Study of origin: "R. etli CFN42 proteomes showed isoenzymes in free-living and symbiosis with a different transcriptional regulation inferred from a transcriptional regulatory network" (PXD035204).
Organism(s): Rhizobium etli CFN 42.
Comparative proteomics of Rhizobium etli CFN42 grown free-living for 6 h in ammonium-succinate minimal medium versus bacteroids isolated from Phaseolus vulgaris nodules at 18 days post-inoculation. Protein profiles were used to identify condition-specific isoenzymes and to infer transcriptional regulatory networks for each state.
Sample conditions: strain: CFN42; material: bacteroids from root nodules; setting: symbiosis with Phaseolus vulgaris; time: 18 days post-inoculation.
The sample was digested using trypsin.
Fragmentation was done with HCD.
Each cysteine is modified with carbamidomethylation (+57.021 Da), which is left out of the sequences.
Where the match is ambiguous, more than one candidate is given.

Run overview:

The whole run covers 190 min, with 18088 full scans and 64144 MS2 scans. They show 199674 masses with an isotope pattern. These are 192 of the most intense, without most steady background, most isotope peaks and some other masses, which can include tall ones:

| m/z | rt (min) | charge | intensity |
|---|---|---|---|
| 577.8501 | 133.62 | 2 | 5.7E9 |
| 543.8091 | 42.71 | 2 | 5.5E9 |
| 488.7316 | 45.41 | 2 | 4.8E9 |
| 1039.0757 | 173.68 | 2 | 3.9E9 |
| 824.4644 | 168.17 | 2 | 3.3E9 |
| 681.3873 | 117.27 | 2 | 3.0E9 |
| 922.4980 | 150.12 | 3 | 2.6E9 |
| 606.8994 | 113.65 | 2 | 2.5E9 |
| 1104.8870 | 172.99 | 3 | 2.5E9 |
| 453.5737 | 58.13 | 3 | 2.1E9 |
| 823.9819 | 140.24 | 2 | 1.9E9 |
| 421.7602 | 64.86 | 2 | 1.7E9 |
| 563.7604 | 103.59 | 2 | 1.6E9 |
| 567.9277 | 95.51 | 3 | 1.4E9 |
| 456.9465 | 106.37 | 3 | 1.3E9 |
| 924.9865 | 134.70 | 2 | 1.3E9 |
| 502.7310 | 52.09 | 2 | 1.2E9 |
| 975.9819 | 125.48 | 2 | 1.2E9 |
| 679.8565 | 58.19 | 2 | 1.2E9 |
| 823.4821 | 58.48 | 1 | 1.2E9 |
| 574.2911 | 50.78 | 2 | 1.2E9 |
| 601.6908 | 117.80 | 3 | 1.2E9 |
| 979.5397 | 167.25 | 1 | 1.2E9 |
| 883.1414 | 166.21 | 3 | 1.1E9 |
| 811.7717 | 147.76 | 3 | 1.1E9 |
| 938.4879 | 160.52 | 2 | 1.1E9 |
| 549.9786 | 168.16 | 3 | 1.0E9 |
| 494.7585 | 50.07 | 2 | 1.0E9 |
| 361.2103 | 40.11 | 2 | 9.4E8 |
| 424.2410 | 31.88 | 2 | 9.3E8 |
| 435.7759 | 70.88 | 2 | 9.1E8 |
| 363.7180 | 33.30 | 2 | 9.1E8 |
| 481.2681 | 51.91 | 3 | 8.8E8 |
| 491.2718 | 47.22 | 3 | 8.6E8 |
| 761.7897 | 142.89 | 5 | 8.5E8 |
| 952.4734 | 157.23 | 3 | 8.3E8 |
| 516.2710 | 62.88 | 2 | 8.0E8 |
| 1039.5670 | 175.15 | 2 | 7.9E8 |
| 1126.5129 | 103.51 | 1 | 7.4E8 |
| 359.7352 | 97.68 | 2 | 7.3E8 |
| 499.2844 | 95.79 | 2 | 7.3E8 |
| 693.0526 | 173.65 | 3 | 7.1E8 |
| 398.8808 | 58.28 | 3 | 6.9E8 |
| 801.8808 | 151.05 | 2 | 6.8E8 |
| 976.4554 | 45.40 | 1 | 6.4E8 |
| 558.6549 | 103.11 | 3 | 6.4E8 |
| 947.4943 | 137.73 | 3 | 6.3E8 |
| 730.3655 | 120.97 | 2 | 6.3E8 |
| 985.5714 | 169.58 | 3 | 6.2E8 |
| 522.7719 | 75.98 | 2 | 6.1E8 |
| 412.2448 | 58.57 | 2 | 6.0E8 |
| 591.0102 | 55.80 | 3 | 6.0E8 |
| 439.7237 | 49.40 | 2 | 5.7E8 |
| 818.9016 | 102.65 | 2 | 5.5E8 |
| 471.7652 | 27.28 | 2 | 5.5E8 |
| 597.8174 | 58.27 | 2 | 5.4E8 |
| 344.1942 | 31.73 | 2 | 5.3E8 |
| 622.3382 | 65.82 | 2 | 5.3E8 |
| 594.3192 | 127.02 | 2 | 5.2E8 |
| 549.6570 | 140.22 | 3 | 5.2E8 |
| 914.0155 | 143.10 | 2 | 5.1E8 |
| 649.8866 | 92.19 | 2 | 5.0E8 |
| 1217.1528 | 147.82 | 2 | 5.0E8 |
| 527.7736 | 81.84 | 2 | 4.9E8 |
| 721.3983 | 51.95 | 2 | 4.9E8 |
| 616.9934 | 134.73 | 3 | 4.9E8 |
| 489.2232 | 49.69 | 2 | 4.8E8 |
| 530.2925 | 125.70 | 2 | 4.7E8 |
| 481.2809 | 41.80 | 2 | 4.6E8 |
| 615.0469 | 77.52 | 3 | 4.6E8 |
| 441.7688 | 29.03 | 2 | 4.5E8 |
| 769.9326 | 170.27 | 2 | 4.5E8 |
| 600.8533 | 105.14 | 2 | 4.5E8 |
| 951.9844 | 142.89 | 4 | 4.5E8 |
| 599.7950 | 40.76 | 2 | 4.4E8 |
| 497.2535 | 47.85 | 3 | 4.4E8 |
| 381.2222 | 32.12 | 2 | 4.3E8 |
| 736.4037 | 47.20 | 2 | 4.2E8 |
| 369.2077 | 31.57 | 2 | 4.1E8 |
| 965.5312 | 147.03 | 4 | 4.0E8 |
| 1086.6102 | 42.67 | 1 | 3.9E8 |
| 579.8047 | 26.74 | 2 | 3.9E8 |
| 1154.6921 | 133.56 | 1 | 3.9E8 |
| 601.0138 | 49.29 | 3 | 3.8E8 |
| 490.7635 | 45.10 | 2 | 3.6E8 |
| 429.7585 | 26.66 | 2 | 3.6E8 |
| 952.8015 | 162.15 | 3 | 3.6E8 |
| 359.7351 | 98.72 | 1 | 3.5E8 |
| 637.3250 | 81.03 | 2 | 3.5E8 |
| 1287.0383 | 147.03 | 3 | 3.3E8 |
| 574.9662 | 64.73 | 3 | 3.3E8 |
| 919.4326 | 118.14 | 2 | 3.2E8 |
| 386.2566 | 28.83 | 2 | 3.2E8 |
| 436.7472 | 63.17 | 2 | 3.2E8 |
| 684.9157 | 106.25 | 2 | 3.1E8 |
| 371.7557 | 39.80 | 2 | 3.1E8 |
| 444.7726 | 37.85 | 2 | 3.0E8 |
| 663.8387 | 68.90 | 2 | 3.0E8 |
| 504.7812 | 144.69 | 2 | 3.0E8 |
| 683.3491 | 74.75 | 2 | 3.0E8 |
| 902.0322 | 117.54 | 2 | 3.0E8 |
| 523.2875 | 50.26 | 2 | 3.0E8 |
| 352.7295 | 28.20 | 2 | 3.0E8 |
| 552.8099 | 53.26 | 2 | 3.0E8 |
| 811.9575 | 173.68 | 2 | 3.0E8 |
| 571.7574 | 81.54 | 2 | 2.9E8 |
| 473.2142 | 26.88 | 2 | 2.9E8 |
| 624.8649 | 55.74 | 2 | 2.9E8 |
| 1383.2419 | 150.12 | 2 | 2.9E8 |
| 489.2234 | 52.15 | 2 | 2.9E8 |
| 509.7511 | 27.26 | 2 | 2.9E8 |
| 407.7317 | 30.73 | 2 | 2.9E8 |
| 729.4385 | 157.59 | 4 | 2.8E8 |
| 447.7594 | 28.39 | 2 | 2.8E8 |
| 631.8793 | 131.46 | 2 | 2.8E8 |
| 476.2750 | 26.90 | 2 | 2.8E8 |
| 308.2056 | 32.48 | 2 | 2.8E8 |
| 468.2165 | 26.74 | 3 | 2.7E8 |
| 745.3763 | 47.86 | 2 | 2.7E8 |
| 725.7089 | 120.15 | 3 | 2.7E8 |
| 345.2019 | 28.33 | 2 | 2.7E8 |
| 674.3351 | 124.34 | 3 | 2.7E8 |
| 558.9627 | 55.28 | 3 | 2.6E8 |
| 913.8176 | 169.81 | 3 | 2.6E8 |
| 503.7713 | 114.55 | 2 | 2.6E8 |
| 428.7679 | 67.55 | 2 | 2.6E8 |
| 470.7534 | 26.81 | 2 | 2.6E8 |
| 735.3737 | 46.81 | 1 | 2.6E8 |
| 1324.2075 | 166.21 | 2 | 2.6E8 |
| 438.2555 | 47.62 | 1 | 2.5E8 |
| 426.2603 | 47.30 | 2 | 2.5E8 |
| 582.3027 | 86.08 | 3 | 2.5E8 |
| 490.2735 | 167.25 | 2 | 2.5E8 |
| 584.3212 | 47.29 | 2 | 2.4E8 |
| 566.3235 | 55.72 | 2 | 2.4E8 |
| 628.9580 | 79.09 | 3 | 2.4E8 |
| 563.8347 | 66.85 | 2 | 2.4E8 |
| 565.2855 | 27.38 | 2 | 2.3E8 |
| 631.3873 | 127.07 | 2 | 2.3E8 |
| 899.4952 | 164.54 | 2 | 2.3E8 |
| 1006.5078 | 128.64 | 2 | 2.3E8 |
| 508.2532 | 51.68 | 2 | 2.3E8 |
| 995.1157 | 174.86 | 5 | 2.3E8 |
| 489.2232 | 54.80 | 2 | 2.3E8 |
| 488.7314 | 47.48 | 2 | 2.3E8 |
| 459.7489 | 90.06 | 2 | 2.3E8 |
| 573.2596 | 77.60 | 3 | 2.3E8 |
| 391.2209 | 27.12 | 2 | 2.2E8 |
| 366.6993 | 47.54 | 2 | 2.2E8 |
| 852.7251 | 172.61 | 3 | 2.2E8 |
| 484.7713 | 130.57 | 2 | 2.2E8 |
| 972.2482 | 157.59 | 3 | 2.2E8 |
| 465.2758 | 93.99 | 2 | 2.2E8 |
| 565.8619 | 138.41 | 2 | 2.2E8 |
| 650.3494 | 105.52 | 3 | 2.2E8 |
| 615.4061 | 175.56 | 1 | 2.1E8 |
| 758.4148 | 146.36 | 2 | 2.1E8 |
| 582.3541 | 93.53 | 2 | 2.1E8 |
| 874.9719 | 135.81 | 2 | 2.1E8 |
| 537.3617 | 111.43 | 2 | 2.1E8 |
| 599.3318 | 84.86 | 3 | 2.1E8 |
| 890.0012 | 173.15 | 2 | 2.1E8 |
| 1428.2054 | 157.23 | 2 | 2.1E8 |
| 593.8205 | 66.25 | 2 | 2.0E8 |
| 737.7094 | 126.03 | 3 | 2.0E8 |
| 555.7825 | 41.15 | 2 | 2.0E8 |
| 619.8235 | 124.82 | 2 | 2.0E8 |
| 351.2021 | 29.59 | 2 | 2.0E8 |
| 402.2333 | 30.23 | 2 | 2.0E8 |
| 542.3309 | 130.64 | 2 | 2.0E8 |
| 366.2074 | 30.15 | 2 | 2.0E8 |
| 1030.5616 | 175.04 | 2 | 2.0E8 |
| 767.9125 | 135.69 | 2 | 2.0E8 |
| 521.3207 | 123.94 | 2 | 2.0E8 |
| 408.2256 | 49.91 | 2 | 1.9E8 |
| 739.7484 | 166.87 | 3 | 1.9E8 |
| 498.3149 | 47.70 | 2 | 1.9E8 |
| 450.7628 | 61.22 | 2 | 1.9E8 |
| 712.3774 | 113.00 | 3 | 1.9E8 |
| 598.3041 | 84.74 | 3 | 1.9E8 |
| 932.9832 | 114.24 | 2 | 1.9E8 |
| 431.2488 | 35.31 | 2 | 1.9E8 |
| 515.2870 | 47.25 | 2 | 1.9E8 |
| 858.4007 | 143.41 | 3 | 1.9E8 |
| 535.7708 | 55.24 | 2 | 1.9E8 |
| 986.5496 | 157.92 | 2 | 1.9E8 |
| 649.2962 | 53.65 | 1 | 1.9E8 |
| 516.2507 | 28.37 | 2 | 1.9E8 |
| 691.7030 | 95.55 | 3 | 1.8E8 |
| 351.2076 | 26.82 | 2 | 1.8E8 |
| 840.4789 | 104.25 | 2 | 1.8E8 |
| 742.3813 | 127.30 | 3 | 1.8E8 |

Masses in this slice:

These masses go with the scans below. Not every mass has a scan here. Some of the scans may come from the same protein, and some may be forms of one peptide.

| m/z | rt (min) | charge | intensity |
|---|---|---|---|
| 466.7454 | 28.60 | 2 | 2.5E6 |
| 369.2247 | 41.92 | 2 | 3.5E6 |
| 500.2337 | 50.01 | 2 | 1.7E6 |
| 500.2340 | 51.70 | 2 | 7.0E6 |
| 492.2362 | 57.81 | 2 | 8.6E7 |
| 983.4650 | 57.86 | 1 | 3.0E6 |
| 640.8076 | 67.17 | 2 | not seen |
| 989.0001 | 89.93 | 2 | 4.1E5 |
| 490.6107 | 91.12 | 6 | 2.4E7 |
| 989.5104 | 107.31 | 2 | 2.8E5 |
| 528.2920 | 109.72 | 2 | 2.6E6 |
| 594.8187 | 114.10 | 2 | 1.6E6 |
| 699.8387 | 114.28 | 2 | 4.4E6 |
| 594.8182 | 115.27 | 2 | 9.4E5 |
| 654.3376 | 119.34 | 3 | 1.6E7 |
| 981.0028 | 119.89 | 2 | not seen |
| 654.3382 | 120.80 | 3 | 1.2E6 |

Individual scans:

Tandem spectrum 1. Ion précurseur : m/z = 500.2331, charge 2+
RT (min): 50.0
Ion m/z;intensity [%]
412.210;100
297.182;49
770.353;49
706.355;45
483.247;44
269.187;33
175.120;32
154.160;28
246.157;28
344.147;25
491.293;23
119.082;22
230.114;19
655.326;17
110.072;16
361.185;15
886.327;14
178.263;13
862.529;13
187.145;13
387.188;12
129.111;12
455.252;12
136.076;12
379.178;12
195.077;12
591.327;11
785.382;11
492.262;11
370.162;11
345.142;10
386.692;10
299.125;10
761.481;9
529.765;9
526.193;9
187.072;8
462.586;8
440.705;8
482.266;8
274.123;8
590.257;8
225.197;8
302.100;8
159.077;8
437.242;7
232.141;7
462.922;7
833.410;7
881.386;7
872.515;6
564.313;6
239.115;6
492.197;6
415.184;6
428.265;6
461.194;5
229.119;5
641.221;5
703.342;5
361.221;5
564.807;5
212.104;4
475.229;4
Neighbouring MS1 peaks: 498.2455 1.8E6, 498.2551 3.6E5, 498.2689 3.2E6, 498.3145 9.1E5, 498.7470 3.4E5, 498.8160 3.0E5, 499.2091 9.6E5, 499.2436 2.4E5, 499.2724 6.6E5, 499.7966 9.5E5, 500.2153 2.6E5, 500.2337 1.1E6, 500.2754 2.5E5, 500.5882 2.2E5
Call: TQDYIM(ox)GR - 99%
From: Phosphate import ATP-binding protein PstB (pstB, Q2KCV5)
Marked peaks: 175.120 [y1]; 232.141 [y2]; 379.178 [y3]; 492.262 [y4]; 655.326 [y5]; 770.353 [y6]; 230.114 [b2]; 345.142 [b3]; 428.265 [y4-64]; 591.327 [y5-64]; 706.355 [y6-64]; 881.386 [y7-17]; 440.705 [y7-18^2]; 212.104 [b2-18]; 136.076 [Imm-Y]

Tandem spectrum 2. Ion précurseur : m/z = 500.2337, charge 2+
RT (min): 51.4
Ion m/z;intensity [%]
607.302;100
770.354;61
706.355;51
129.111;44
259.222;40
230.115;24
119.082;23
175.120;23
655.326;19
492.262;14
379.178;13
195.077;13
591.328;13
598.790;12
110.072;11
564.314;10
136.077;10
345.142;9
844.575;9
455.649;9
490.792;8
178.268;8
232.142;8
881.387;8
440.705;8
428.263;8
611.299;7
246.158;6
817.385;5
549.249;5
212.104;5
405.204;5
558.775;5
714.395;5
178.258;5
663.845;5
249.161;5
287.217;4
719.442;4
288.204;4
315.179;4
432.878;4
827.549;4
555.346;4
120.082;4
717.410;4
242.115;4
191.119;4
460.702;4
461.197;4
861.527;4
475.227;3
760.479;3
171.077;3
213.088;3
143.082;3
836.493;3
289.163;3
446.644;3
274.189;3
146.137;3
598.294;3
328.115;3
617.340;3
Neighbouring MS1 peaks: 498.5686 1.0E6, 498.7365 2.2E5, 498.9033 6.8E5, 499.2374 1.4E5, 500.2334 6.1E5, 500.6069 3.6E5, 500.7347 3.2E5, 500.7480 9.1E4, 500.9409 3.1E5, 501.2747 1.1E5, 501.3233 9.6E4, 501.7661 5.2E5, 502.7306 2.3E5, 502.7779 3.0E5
The same precursor as scan 1. The peaks in common include scan 1's b2, b3, y1, y2, y3, y4, y5 and y6.
Call: TQDYIM(ox)GR - 99%
From: Phosphate import ATP-binding protein PstB (pstB, Q2KCV5)
Marked peaks: 175.120 [y1]; 232.142 [y2]; 379.178 [y3]; 492.262 [y4]; 655.326 [y5]; 770.354 [y6]; 230.115 [b2]; 345.142 [b3]; 315.179 [y3-64]; 428.263 [y4-64]; 591.328 [y5-64]; 706.355 [y6-64]; 881.387 [y7-17]; 440.705 [y7-18^2]; 212.104 [b2-18]; 213.088 [b2-17]; 328.115 [b3-17]; 136.077 [Imm-Y]

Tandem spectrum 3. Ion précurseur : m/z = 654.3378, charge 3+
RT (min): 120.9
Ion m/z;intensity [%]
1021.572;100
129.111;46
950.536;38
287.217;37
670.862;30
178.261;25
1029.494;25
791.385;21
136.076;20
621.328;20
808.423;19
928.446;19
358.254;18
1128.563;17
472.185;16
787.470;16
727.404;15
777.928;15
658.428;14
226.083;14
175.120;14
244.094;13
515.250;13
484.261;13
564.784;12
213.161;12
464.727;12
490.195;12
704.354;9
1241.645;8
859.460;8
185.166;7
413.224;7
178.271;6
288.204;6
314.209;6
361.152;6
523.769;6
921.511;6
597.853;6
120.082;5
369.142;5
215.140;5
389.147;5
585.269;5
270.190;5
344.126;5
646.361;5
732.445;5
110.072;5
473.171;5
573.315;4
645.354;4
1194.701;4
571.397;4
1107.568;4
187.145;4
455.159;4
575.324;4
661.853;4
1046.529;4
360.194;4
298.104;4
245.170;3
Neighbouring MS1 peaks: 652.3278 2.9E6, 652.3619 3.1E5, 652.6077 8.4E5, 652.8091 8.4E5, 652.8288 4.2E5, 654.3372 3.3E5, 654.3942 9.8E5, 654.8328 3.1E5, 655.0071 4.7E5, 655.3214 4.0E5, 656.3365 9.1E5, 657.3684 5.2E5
Call: ENYTIVIVTHSMQQAAR - 99%
From: Phosphate import ATP-binding protein PstB (pstB, Q2KCV5)
Marked peaks: 175.120 [y1]; 573.315 [y5]; 704.354 [y6]; 791.385 [y7]; 928.446 [y8]; 464.727 [y8^2]; 1029.494 [y9]; 515.250 [y9^2]; 1128.563 [y10]; 564.784 [y10^2]; 1241.645 [y11]; 621.328 [y11^2]; 670.862 [y12^2]; 727.404 [y13^2]; 777.928 [y14^2]; 859.460 [y15^2]; 244.094 [b2]; 661.853 [y12-18^2]; 226.083 [b2-18]; 389.147 [b3-18]; 490.195 [b4-18]; 314.209 [internal TIV]; 110.072 [Imm-H]; 136.076 [Imm-Y]

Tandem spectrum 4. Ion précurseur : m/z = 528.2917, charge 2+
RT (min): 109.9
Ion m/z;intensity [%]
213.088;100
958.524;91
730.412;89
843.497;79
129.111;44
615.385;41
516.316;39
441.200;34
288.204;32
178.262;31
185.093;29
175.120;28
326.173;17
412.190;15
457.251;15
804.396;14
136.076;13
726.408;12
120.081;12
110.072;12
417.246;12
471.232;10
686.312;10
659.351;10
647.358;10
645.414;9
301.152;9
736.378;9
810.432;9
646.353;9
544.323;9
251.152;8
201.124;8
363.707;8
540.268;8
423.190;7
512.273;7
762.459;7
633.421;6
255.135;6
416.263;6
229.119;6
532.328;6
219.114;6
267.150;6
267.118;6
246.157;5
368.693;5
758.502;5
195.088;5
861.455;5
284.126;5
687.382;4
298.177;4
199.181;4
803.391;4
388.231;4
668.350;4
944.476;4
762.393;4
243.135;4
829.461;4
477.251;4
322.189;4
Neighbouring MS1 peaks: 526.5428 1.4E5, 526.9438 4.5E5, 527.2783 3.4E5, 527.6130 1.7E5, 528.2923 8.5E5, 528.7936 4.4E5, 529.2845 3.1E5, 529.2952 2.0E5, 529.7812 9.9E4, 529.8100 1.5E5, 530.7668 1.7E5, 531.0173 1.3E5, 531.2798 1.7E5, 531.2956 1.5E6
Call: PDIDVVELR - 99%
From: Phosphate import ATP-binding protein PstB (pstB, Q2KCV5)
Marked peaks: 175.120 [y1]; 288.204 [y2]; 417.246 [y3]; 516.316 [y4]; 615.385 [y5]; 730.412 [y6]; 843.497 [y7]; 958.524 [y8]; 213.088 [b2]; 326.173 [b3]; 441.200 [b4]; 540.268 [b5]; 423.190 [b4-18]; 185.093 [a2]; 298.177 [a3]; 512.273 [a5]; 201.124 [internal DI-28]; 229.119 [internal DI]; 243.135 [internal EL]

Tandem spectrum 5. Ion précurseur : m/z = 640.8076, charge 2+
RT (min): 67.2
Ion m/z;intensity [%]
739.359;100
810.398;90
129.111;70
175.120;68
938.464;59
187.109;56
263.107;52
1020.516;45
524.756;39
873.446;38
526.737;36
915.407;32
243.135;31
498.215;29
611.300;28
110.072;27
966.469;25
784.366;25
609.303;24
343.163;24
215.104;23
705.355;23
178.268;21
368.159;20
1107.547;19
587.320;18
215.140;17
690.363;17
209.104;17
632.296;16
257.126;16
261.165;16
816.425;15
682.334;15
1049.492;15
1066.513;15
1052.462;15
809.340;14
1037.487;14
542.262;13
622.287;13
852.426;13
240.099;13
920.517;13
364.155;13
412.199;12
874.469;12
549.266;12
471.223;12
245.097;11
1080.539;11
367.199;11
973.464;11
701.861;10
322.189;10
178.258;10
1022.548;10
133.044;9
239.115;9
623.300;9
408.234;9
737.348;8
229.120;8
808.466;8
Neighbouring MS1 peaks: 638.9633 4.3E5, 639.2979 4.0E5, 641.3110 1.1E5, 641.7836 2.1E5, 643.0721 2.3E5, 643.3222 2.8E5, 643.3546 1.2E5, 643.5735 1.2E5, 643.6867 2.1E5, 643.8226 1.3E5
Call: DVQQAGAICYR - 99%
From: NTP pyrophosphohydrolase protein, MutT/nudix family (RHE_CH01010, Q2KBG5)
Marked peaks: 175.120 [y1]; 498.215 [y3]; 611.300 [y4]; 682.334 [y5]; 739.359 [y6]; 810.398 [y7]; 938.464 [y8]; 1066.513 [y9]; 215.104 [b2]; 343.163 [b3]; 471.223 [b4]; 542.262 [b5]; 1049.492 [y9-17]; 187.109 [a2]; 632.296 [prec-17^2]; 257.126 [internal QAG]; 133.044 [Imm-C(cam)]
Further peaks fit a co-eluting peptide: TEHMFFEGER, 2+, precursor 641.78. Ions: 368.159 [b3]; 784.366 [y6]; 915.407 [y7]; 1052.462 [y8]

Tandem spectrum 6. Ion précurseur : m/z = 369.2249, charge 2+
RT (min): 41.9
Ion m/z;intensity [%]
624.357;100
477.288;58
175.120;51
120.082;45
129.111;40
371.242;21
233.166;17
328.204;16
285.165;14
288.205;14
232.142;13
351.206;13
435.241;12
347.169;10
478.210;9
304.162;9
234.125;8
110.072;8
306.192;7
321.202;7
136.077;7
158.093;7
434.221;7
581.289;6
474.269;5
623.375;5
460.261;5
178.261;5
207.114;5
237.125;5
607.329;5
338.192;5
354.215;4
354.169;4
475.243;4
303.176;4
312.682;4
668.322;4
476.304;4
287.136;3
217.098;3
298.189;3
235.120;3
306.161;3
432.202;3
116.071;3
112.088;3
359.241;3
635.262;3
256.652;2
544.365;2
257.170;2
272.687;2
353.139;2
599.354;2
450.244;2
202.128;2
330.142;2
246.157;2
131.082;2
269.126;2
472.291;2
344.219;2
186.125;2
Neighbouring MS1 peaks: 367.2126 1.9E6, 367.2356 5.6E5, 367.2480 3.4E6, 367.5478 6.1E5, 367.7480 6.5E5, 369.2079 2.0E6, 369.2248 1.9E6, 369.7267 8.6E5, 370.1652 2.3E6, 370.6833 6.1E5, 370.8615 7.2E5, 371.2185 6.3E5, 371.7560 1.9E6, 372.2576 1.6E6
Call: no peptide assigned

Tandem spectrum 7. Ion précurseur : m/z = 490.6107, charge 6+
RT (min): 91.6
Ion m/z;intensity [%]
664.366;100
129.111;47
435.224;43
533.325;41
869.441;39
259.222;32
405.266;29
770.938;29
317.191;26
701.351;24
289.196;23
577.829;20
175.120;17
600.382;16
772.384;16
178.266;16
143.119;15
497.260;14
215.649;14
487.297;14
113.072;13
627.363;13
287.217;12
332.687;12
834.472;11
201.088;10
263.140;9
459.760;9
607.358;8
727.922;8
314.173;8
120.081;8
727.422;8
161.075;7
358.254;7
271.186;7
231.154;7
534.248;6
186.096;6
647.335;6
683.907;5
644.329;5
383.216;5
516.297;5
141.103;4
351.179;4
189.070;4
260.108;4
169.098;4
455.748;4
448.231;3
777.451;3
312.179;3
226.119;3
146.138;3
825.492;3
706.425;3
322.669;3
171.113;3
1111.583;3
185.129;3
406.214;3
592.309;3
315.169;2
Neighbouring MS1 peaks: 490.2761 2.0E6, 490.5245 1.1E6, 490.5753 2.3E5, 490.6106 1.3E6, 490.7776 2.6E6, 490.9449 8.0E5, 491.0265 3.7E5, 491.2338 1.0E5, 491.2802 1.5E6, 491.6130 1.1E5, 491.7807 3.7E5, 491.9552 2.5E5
Call: unknown

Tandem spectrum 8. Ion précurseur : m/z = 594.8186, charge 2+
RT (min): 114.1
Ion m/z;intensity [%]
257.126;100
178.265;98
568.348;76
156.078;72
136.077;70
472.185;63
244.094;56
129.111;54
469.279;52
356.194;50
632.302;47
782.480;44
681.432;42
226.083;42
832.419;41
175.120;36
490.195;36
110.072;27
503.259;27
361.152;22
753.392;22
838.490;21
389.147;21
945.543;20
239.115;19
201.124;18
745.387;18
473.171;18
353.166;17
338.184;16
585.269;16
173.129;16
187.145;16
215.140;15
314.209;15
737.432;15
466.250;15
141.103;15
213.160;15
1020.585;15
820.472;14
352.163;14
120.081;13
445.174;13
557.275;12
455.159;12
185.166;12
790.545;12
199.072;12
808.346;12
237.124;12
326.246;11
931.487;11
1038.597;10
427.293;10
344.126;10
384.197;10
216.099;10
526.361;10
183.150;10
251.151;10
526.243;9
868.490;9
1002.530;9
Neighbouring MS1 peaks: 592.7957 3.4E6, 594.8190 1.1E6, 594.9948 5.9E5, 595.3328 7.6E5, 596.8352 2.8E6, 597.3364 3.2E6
Compared with scan 3, this peptide measures about 772.37 Da lighter. Recurring here: that scan's b2. Moved by the same mass: scan 3's y8 to 156.078 (y1 here), y9 to 257.126 (y2 here), y10 to 356.194 (y3 here), y11 to 469.279 (y4 here).
Call: ENYTIVIVTH - 99%
From: Phosphate import ATP-binding protein PstB (pstB, Q2KCV5)
Marked peaks: 156.078 [y1]; 257.126 [y2]; 356.194 [y3]; 469.279 [y4]; 568.348 [y5]; 681.432 [y6]; 782.480 [y7]; 945.543 [y8]; 244.094 [b2]; 239.115 [y2-18]; 338.184 [y3-18]; 226.083 [b2-18]; 389.147 [b3-18]; 490.195 [b4-18]; 216.099 [a2]; 173.129 [internal VT-28]; 185.166 [internal IV-28]; 187.145 [internal TI-28]; 201.124 [internal VT]; 213.160 [internal IV]; 215.140 [internal TI]; 314.209 [internal TIV]; 326.246 [internal IVI]; 427.293 [internal TIVI]; 110.072 [Imm-H]; 136.077 [Imm-Y]

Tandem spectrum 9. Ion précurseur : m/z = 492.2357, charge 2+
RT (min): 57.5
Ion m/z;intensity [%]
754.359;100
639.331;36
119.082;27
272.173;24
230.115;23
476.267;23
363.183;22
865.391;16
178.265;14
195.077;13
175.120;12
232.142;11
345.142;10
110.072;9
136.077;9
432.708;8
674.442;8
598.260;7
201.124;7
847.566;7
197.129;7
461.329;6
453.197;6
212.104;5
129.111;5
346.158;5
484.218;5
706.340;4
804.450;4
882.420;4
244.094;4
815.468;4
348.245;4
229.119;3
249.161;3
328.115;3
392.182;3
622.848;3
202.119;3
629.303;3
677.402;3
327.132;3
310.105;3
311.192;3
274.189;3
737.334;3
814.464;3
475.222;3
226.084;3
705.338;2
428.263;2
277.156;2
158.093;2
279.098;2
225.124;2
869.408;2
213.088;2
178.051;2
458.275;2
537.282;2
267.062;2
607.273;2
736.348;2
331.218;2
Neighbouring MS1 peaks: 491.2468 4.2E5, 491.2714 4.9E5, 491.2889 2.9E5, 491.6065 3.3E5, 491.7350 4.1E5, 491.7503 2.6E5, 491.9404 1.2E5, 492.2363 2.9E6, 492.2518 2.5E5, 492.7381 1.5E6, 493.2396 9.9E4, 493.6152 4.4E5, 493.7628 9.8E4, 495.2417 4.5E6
Against scan 1, this peptide measures about 15.99 Da lighter. The peaks in common include scan 1's b2, b3, y1 and y2. Shifted by that mass: scan 1's y3 to 363.183, y4 to 476.267, y5 to 639.331, y6 to 754.359.
Call: TQDYIMGR - 99%
From: Phosphate import ATP-binding protein PstB (pstB, Q2KCV5)
Marked peaks: 175.120 [y1]; 232.142 [y2]; 363.183 [y3]; 476.267 [y4]; 639.331 [y5]; 754.359 [y6]; 882.420 [y7]; 230.115 [b2]; 345.142 [b3]; 158.093 [y1-17]; 346.158 [y3-17]; 736.348 [y6-18]; 737.334 [y6-17]; 865.391 [y7-17]; 432.708 [y7-18^2]; 212.104 [b2-18]; 213.088 [b2-17]; 327.132 [b3-18]; 328.115 [b3-17]; 202.119 [a2]; 244.094 [internal QD]; 249.161 [internal YI-28]; 277.156 [internal YI]; 279.098 [internal DY]; 392.182 [internal DYI]; 136.077 [Imm-Y]

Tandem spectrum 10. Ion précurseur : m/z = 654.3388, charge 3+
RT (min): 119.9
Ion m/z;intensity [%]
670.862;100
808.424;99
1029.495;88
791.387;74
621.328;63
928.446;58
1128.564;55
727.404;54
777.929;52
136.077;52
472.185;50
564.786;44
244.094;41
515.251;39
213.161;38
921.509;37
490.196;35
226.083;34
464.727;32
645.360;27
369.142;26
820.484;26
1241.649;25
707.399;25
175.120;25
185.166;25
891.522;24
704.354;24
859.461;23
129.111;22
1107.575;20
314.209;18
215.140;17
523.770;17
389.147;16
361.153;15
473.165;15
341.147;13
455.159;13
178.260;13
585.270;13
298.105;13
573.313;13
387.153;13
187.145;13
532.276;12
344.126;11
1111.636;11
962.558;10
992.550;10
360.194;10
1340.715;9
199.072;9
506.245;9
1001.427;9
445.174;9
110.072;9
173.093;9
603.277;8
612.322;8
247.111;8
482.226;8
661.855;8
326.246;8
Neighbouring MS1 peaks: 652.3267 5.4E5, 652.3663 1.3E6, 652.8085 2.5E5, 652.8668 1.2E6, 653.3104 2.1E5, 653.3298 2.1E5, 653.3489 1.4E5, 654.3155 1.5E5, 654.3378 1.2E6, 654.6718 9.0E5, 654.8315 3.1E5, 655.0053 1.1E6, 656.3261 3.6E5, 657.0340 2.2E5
Same precursor as scan 3. Shared peaks include scan 3's y10, y10^2, y11, y11^2, y12^2, y13^2, y14^2 and y15^2.
Call: ENYTIVIVTHSMQQAAR - 99%
From: Phosphate import ATP-binding protein PstB (pstB, Q2KCV5)
Marked peaks: 175.120 [y1]; 573.313 [y5]; 704.354 [y6]; 791.387 [y7]; 928.446 [y8]; 464.727 [y8^2]; 1029.495 [y9]; 515.251 [y9^2]; 1128.564 [y10]; 564.786 [y10^2]; 1241.649 [y11]; 621.328 [y11^2]; 1340.715 [y12]; 670.862 [y12^2]; 727.404 [y13^2]; 777.929 [y14^2]; 859.461 [y15^2]; 244.094 [b2]; 506.245 [y9-18^2]; 612.322 [y11-18^2]; 661.855 [y12-18^2]; 226.083 [b2-18]; 389.147 [b3-18]; 490.196 [b4-18]; 603.277 [b5-18]; 185.166 [internal IV-28]; 187.145 [internal TI-28]; 213.161 [internal IV]; 215.140 [internal TI]; 314.209 [internal TIV]; 326.246 [internal IVI]; 110.072 [Imm-H]; 136.077 [Imm-Y]

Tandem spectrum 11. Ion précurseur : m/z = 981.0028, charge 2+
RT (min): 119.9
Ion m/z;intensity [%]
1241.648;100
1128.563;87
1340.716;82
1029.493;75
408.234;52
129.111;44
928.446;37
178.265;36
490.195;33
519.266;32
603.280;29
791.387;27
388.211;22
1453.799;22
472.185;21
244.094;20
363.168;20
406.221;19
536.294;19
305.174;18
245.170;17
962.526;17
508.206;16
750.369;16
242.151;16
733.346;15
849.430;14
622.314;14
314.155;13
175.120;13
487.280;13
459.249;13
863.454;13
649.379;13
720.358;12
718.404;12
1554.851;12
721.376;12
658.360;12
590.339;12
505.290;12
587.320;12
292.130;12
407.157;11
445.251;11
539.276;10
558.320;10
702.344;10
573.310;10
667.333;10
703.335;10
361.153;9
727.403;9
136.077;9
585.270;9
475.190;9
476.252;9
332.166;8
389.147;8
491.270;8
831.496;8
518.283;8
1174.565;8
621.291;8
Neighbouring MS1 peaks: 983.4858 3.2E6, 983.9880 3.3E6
Same neutral mass as scan 3, in a different charge state. Shared peaks include that scan's y1, y5, y7, y8, y9, y10, y11 and y13^2.
Call: ENYTIVIVTHSMQQAAR - 99%
From: Phosphate import ATP-binding protein PstB (pstB, Q2KCV5)
Marked peaks: 175.120 [y1]; 445.251 [y4]; 573.310 [y5]; 791.387 [y7]; 928.446 [y8]; 1029.493 [y9]; 1128.563 [y10]; 1241.648 [y11]; 1340.716 [y12]; 1453.799 [y13]; 727.403 [y13^2]; 1554.851 [y14]; 244.094 [b2]; 407.157 [b3]; 508.206 [b4]; 621.291 [b5]; 720.358 [b6]; 718.404 [y13-18^2]; 389.147 [b3-18]; 490.195 [b4-18]; 603.280 [b5-18]; 702.344 [b6-18]; 703.335 [b6-17]; 750.369 [b13-17^2]; 849.430 [b15-18^2]; 136.077 [Imm-Y]

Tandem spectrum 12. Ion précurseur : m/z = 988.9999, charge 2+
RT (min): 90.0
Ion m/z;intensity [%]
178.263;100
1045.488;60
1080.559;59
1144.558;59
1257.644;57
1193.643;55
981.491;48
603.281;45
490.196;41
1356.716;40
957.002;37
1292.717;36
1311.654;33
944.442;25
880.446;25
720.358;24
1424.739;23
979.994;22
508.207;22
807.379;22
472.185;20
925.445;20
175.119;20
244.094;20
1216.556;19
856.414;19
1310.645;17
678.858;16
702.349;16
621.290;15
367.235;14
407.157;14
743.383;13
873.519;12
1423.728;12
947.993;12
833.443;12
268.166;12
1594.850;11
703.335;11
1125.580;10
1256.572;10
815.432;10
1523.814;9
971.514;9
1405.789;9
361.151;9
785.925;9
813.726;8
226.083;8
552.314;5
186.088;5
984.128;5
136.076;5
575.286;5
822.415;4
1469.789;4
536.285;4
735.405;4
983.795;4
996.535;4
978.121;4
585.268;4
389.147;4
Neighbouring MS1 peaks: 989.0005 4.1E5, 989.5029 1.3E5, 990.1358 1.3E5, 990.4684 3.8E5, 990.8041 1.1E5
Compared with scan 10, this peptide measures about 15.99 Da heavier. The peaks in common include scan 10's b2 and y1. Moved by the same mass: scan 10's y7 to 807.379, y8 to 944.442, y9 to 1045.488, y10 to 1144.558, y12 to 1356.716.
Call: ENYTIVIVTHSM(ox)QQAAR - 99%
From: Phosphate import ATP-binding protein PstB (pstB, Q2KCV5)
Marked peaks: 175.119 [y1]; 807.379 [y7]; 944.442 [y8]; 1045.488 [y9]; 1144.558 [y10]; 1356.716 [y12]; 678.858 [y12^2]; 1469.789 [y13]; 735.405 [y13^2]; 785.925 [y14^2]; 244.094 [b2]; 407.157 [b3]; 508.207 [b4]; 621.290 [b5]; 720.358 [b6]; 833.443 [b7]; 1257.644 [b11]; 743.383 [y7-64]; 880.446 [y8-64]; 981.491 [y9-64]; 1080.559 [y10-64]; 1193.643 [y11-64]; 1292.717 [y12-64]; 1405.789 [y13-64]; 226.083 [b2-18]; 389.147 [b3-18]; 490.196 [b4-18]; 603.281 [b5-18]; 702.349 [b6-18]; 703.335 [b6-17]; 815.432 [b7-18]; 957.002 [prec-64^2]; 979.994 [prec-18^2]; 136.076 [Imm-Y]

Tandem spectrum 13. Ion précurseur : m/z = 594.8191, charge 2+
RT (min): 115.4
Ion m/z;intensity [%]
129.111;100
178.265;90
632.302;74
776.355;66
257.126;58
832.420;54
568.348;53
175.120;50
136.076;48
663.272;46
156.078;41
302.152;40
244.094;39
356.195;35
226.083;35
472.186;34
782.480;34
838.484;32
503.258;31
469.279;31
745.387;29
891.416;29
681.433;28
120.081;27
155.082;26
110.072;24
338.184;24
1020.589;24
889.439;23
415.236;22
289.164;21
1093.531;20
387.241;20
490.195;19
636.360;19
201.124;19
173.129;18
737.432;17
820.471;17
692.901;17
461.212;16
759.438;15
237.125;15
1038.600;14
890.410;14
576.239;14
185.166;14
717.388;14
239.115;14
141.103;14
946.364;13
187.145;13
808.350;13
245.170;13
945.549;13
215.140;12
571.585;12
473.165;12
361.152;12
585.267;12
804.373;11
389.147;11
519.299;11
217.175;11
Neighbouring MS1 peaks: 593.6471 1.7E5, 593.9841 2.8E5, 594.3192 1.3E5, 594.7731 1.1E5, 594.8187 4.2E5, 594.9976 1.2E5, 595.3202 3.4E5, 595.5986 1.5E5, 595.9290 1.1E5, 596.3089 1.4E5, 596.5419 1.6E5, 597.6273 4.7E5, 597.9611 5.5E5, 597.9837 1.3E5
Same precursor as scan 8. The peaks in common include that scan's y1, y2, y3, y4, y5, y6, y7 and y8.
Call: ENYTIVIVTH - 99%
From: Phosphate import ATP-binding protein PstB (pstB, Q2KCV5)
Marked peaks: 156.078 [y1]; 257.126 [y2]; 356.195 [y3]; 469.279 [y4]; 568.348 [y5]; 681.433 [y6]; 782.480 [y7]; 945.549 [y8]; 244.094 [b2]; 239.115 [y2-18]; 338.184 [y3-18]; 226.083 [b2-18]; 389.147 [b3-18]; 490.195 [b4-18]; 110.072 [Imm-H]; 136.076 [Imm-Y]

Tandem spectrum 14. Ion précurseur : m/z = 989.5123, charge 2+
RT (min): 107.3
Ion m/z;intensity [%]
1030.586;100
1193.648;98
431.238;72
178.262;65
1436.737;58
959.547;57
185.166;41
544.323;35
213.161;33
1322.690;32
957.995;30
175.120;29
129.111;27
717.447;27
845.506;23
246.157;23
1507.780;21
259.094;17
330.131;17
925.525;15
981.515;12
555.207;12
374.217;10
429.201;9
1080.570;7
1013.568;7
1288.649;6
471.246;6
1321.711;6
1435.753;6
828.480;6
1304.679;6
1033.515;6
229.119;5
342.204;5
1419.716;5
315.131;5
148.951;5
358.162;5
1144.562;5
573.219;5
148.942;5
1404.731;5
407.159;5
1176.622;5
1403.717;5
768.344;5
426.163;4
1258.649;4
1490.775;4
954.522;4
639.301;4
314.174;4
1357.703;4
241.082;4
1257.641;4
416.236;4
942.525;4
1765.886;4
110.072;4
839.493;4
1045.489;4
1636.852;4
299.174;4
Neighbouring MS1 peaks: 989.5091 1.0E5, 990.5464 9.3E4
Call: no peptide assigned

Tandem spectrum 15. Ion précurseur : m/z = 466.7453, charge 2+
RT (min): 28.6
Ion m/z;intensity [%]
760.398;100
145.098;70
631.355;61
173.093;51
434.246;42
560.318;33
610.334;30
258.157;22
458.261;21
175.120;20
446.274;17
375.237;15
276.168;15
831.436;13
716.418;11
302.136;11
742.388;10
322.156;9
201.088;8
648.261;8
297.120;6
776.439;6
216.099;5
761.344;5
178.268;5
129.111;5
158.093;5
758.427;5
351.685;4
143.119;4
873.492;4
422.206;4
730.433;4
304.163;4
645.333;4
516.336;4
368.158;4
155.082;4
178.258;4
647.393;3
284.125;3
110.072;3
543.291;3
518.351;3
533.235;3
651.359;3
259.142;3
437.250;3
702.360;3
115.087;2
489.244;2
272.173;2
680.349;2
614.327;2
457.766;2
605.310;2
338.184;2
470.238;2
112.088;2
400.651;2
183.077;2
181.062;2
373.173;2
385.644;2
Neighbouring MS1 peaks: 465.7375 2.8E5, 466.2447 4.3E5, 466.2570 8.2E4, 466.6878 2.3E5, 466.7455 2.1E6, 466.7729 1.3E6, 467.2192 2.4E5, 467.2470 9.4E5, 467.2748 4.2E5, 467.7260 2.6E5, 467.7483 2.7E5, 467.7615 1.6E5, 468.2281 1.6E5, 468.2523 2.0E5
Call: TAEANAVTR - 99%
From: Xylose transport system permease protein XylH (xylH, Q2K5E7)
Marked peaks: 175.120 [y1]; 276.168 [y2]; 375.237 [y3]; 446.274 [y4]; 560.318 [y5]; 631.355 [y6]; 760.398 [y7]; 831.436 [y8]; 173.093 [b2]; 302.136 [b3]; 373.173 [b4]; 158.093 [y1-17]; 258.157 [y2-18]; 259.142 [y2-17]; 543.291 [y5-17]; 614.327 [y6-17]; 742.388 [y7-18]; 155.082 [b2-18]; 284.125 [b3-18]; 145.098 [a2]; 183.077 [internal AE-18]; 201.088 [internal AE]; 112.088 [Imm-R-17]

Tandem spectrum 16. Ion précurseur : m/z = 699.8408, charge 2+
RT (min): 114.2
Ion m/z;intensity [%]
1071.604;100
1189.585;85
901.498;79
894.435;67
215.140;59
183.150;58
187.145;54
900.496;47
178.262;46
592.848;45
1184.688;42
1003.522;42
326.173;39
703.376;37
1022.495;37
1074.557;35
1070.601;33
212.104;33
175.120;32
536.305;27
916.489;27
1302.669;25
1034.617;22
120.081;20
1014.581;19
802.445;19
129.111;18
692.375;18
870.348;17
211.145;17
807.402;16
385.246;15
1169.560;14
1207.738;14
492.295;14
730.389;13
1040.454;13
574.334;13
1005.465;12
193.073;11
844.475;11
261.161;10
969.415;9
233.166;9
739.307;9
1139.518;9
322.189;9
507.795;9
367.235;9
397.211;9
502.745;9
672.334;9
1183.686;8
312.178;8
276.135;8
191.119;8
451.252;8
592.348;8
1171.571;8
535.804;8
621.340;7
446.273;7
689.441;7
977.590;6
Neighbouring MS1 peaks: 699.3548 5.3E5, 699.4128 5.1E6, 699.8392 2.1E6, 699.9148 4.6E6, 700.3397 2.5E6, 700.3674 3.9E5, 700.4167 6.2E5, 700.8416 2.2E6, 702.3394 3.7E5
Call: GTAFQSDAEGIFR - 99%
From: Probable sugar ABC transporter, substrate-binding protein (RHE_PB00150, Q2K274)
Marked peaks: 175.120 [y1]; 322.189 [y2]; 492.295 [y4]; 621.340 [y5]; 692.375 [y6]; 807.402 [y7]; 894.435 [y8]; 1022.495 [y9]; 1169.560 [y10]; 1005.465 [y9-17]; 502.745 [y9-18^2]; 212.104 [b3-18]; 120.081 [Imm-F]
Further peaks fit a co-eluting peptide: FLVAVMSSETCR, 2+, precursor 700.34. Ions: 261.161 [b2]; 739.307 [y6]; 870.348 [y7]; 969.415 [y8]; 1040.454 [y9]; 1139.518 [y10]

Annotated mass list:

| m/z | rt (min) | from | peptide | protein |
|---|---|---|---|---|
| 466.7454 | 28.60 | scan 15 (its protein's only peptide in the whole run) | TAEANAVTR | xylH (rests on one peptide) |
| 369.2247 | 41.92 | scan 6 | unassigned | - |
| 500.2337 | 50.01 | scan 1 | TQDYIM(ox)GR | pstB |
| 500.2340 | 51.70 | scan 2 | TQDYIM(ox)GR | pstB |
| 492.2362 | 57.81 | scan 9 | TQDYIMGR | pstB |
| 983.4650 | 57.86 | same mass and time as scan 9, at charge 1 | TQDYIMGR | pstB |
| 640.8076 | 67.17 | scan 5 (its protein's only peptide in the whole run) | DVQQAGAICYR | NTP pyrophosphohydrolase protein, MutT/nudix family (Q2KBG5) (rests on one peptide) |
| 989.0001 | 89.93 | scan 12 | ENYTIVIVTHSM(ox)QQAAR | pstB |
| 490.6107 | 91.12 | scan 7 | unassigned | - |
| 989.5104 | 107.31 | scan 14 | unassigned | - |
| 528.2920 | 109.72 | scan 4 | PDIDVVELR | pstB |
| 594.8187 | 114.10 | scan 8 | ENYTIVIVTH | pstB |
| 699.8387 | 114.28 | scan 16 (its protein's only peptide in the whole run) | GTAFQSDAEGIFR | Probable sugar ABC transporter, substrate-binding protein (Q2K274) (rests on one peptide) |
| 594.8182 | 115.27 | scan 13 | ENYTIVIVTH | pstB |
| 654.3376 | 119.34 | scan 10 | ENYTIVIVTHSMQQAAR | pstB |
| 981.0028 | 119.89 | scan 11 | ENYTIVIVTHSMQQAAR | pstB |
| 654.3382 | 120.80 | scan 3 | ENYTIVIVTHSMQQAAR | pstB |

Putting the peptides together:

- Scans 1, 2, 3, 4, 8, 9, 10, 11, 12 and 13: 4 peptides of Phosphate import ATP-binding protein PstB (pstB, Q2KCV5). These scans cover residues 95-103, 215-231 and 262-269 of its 271 residues.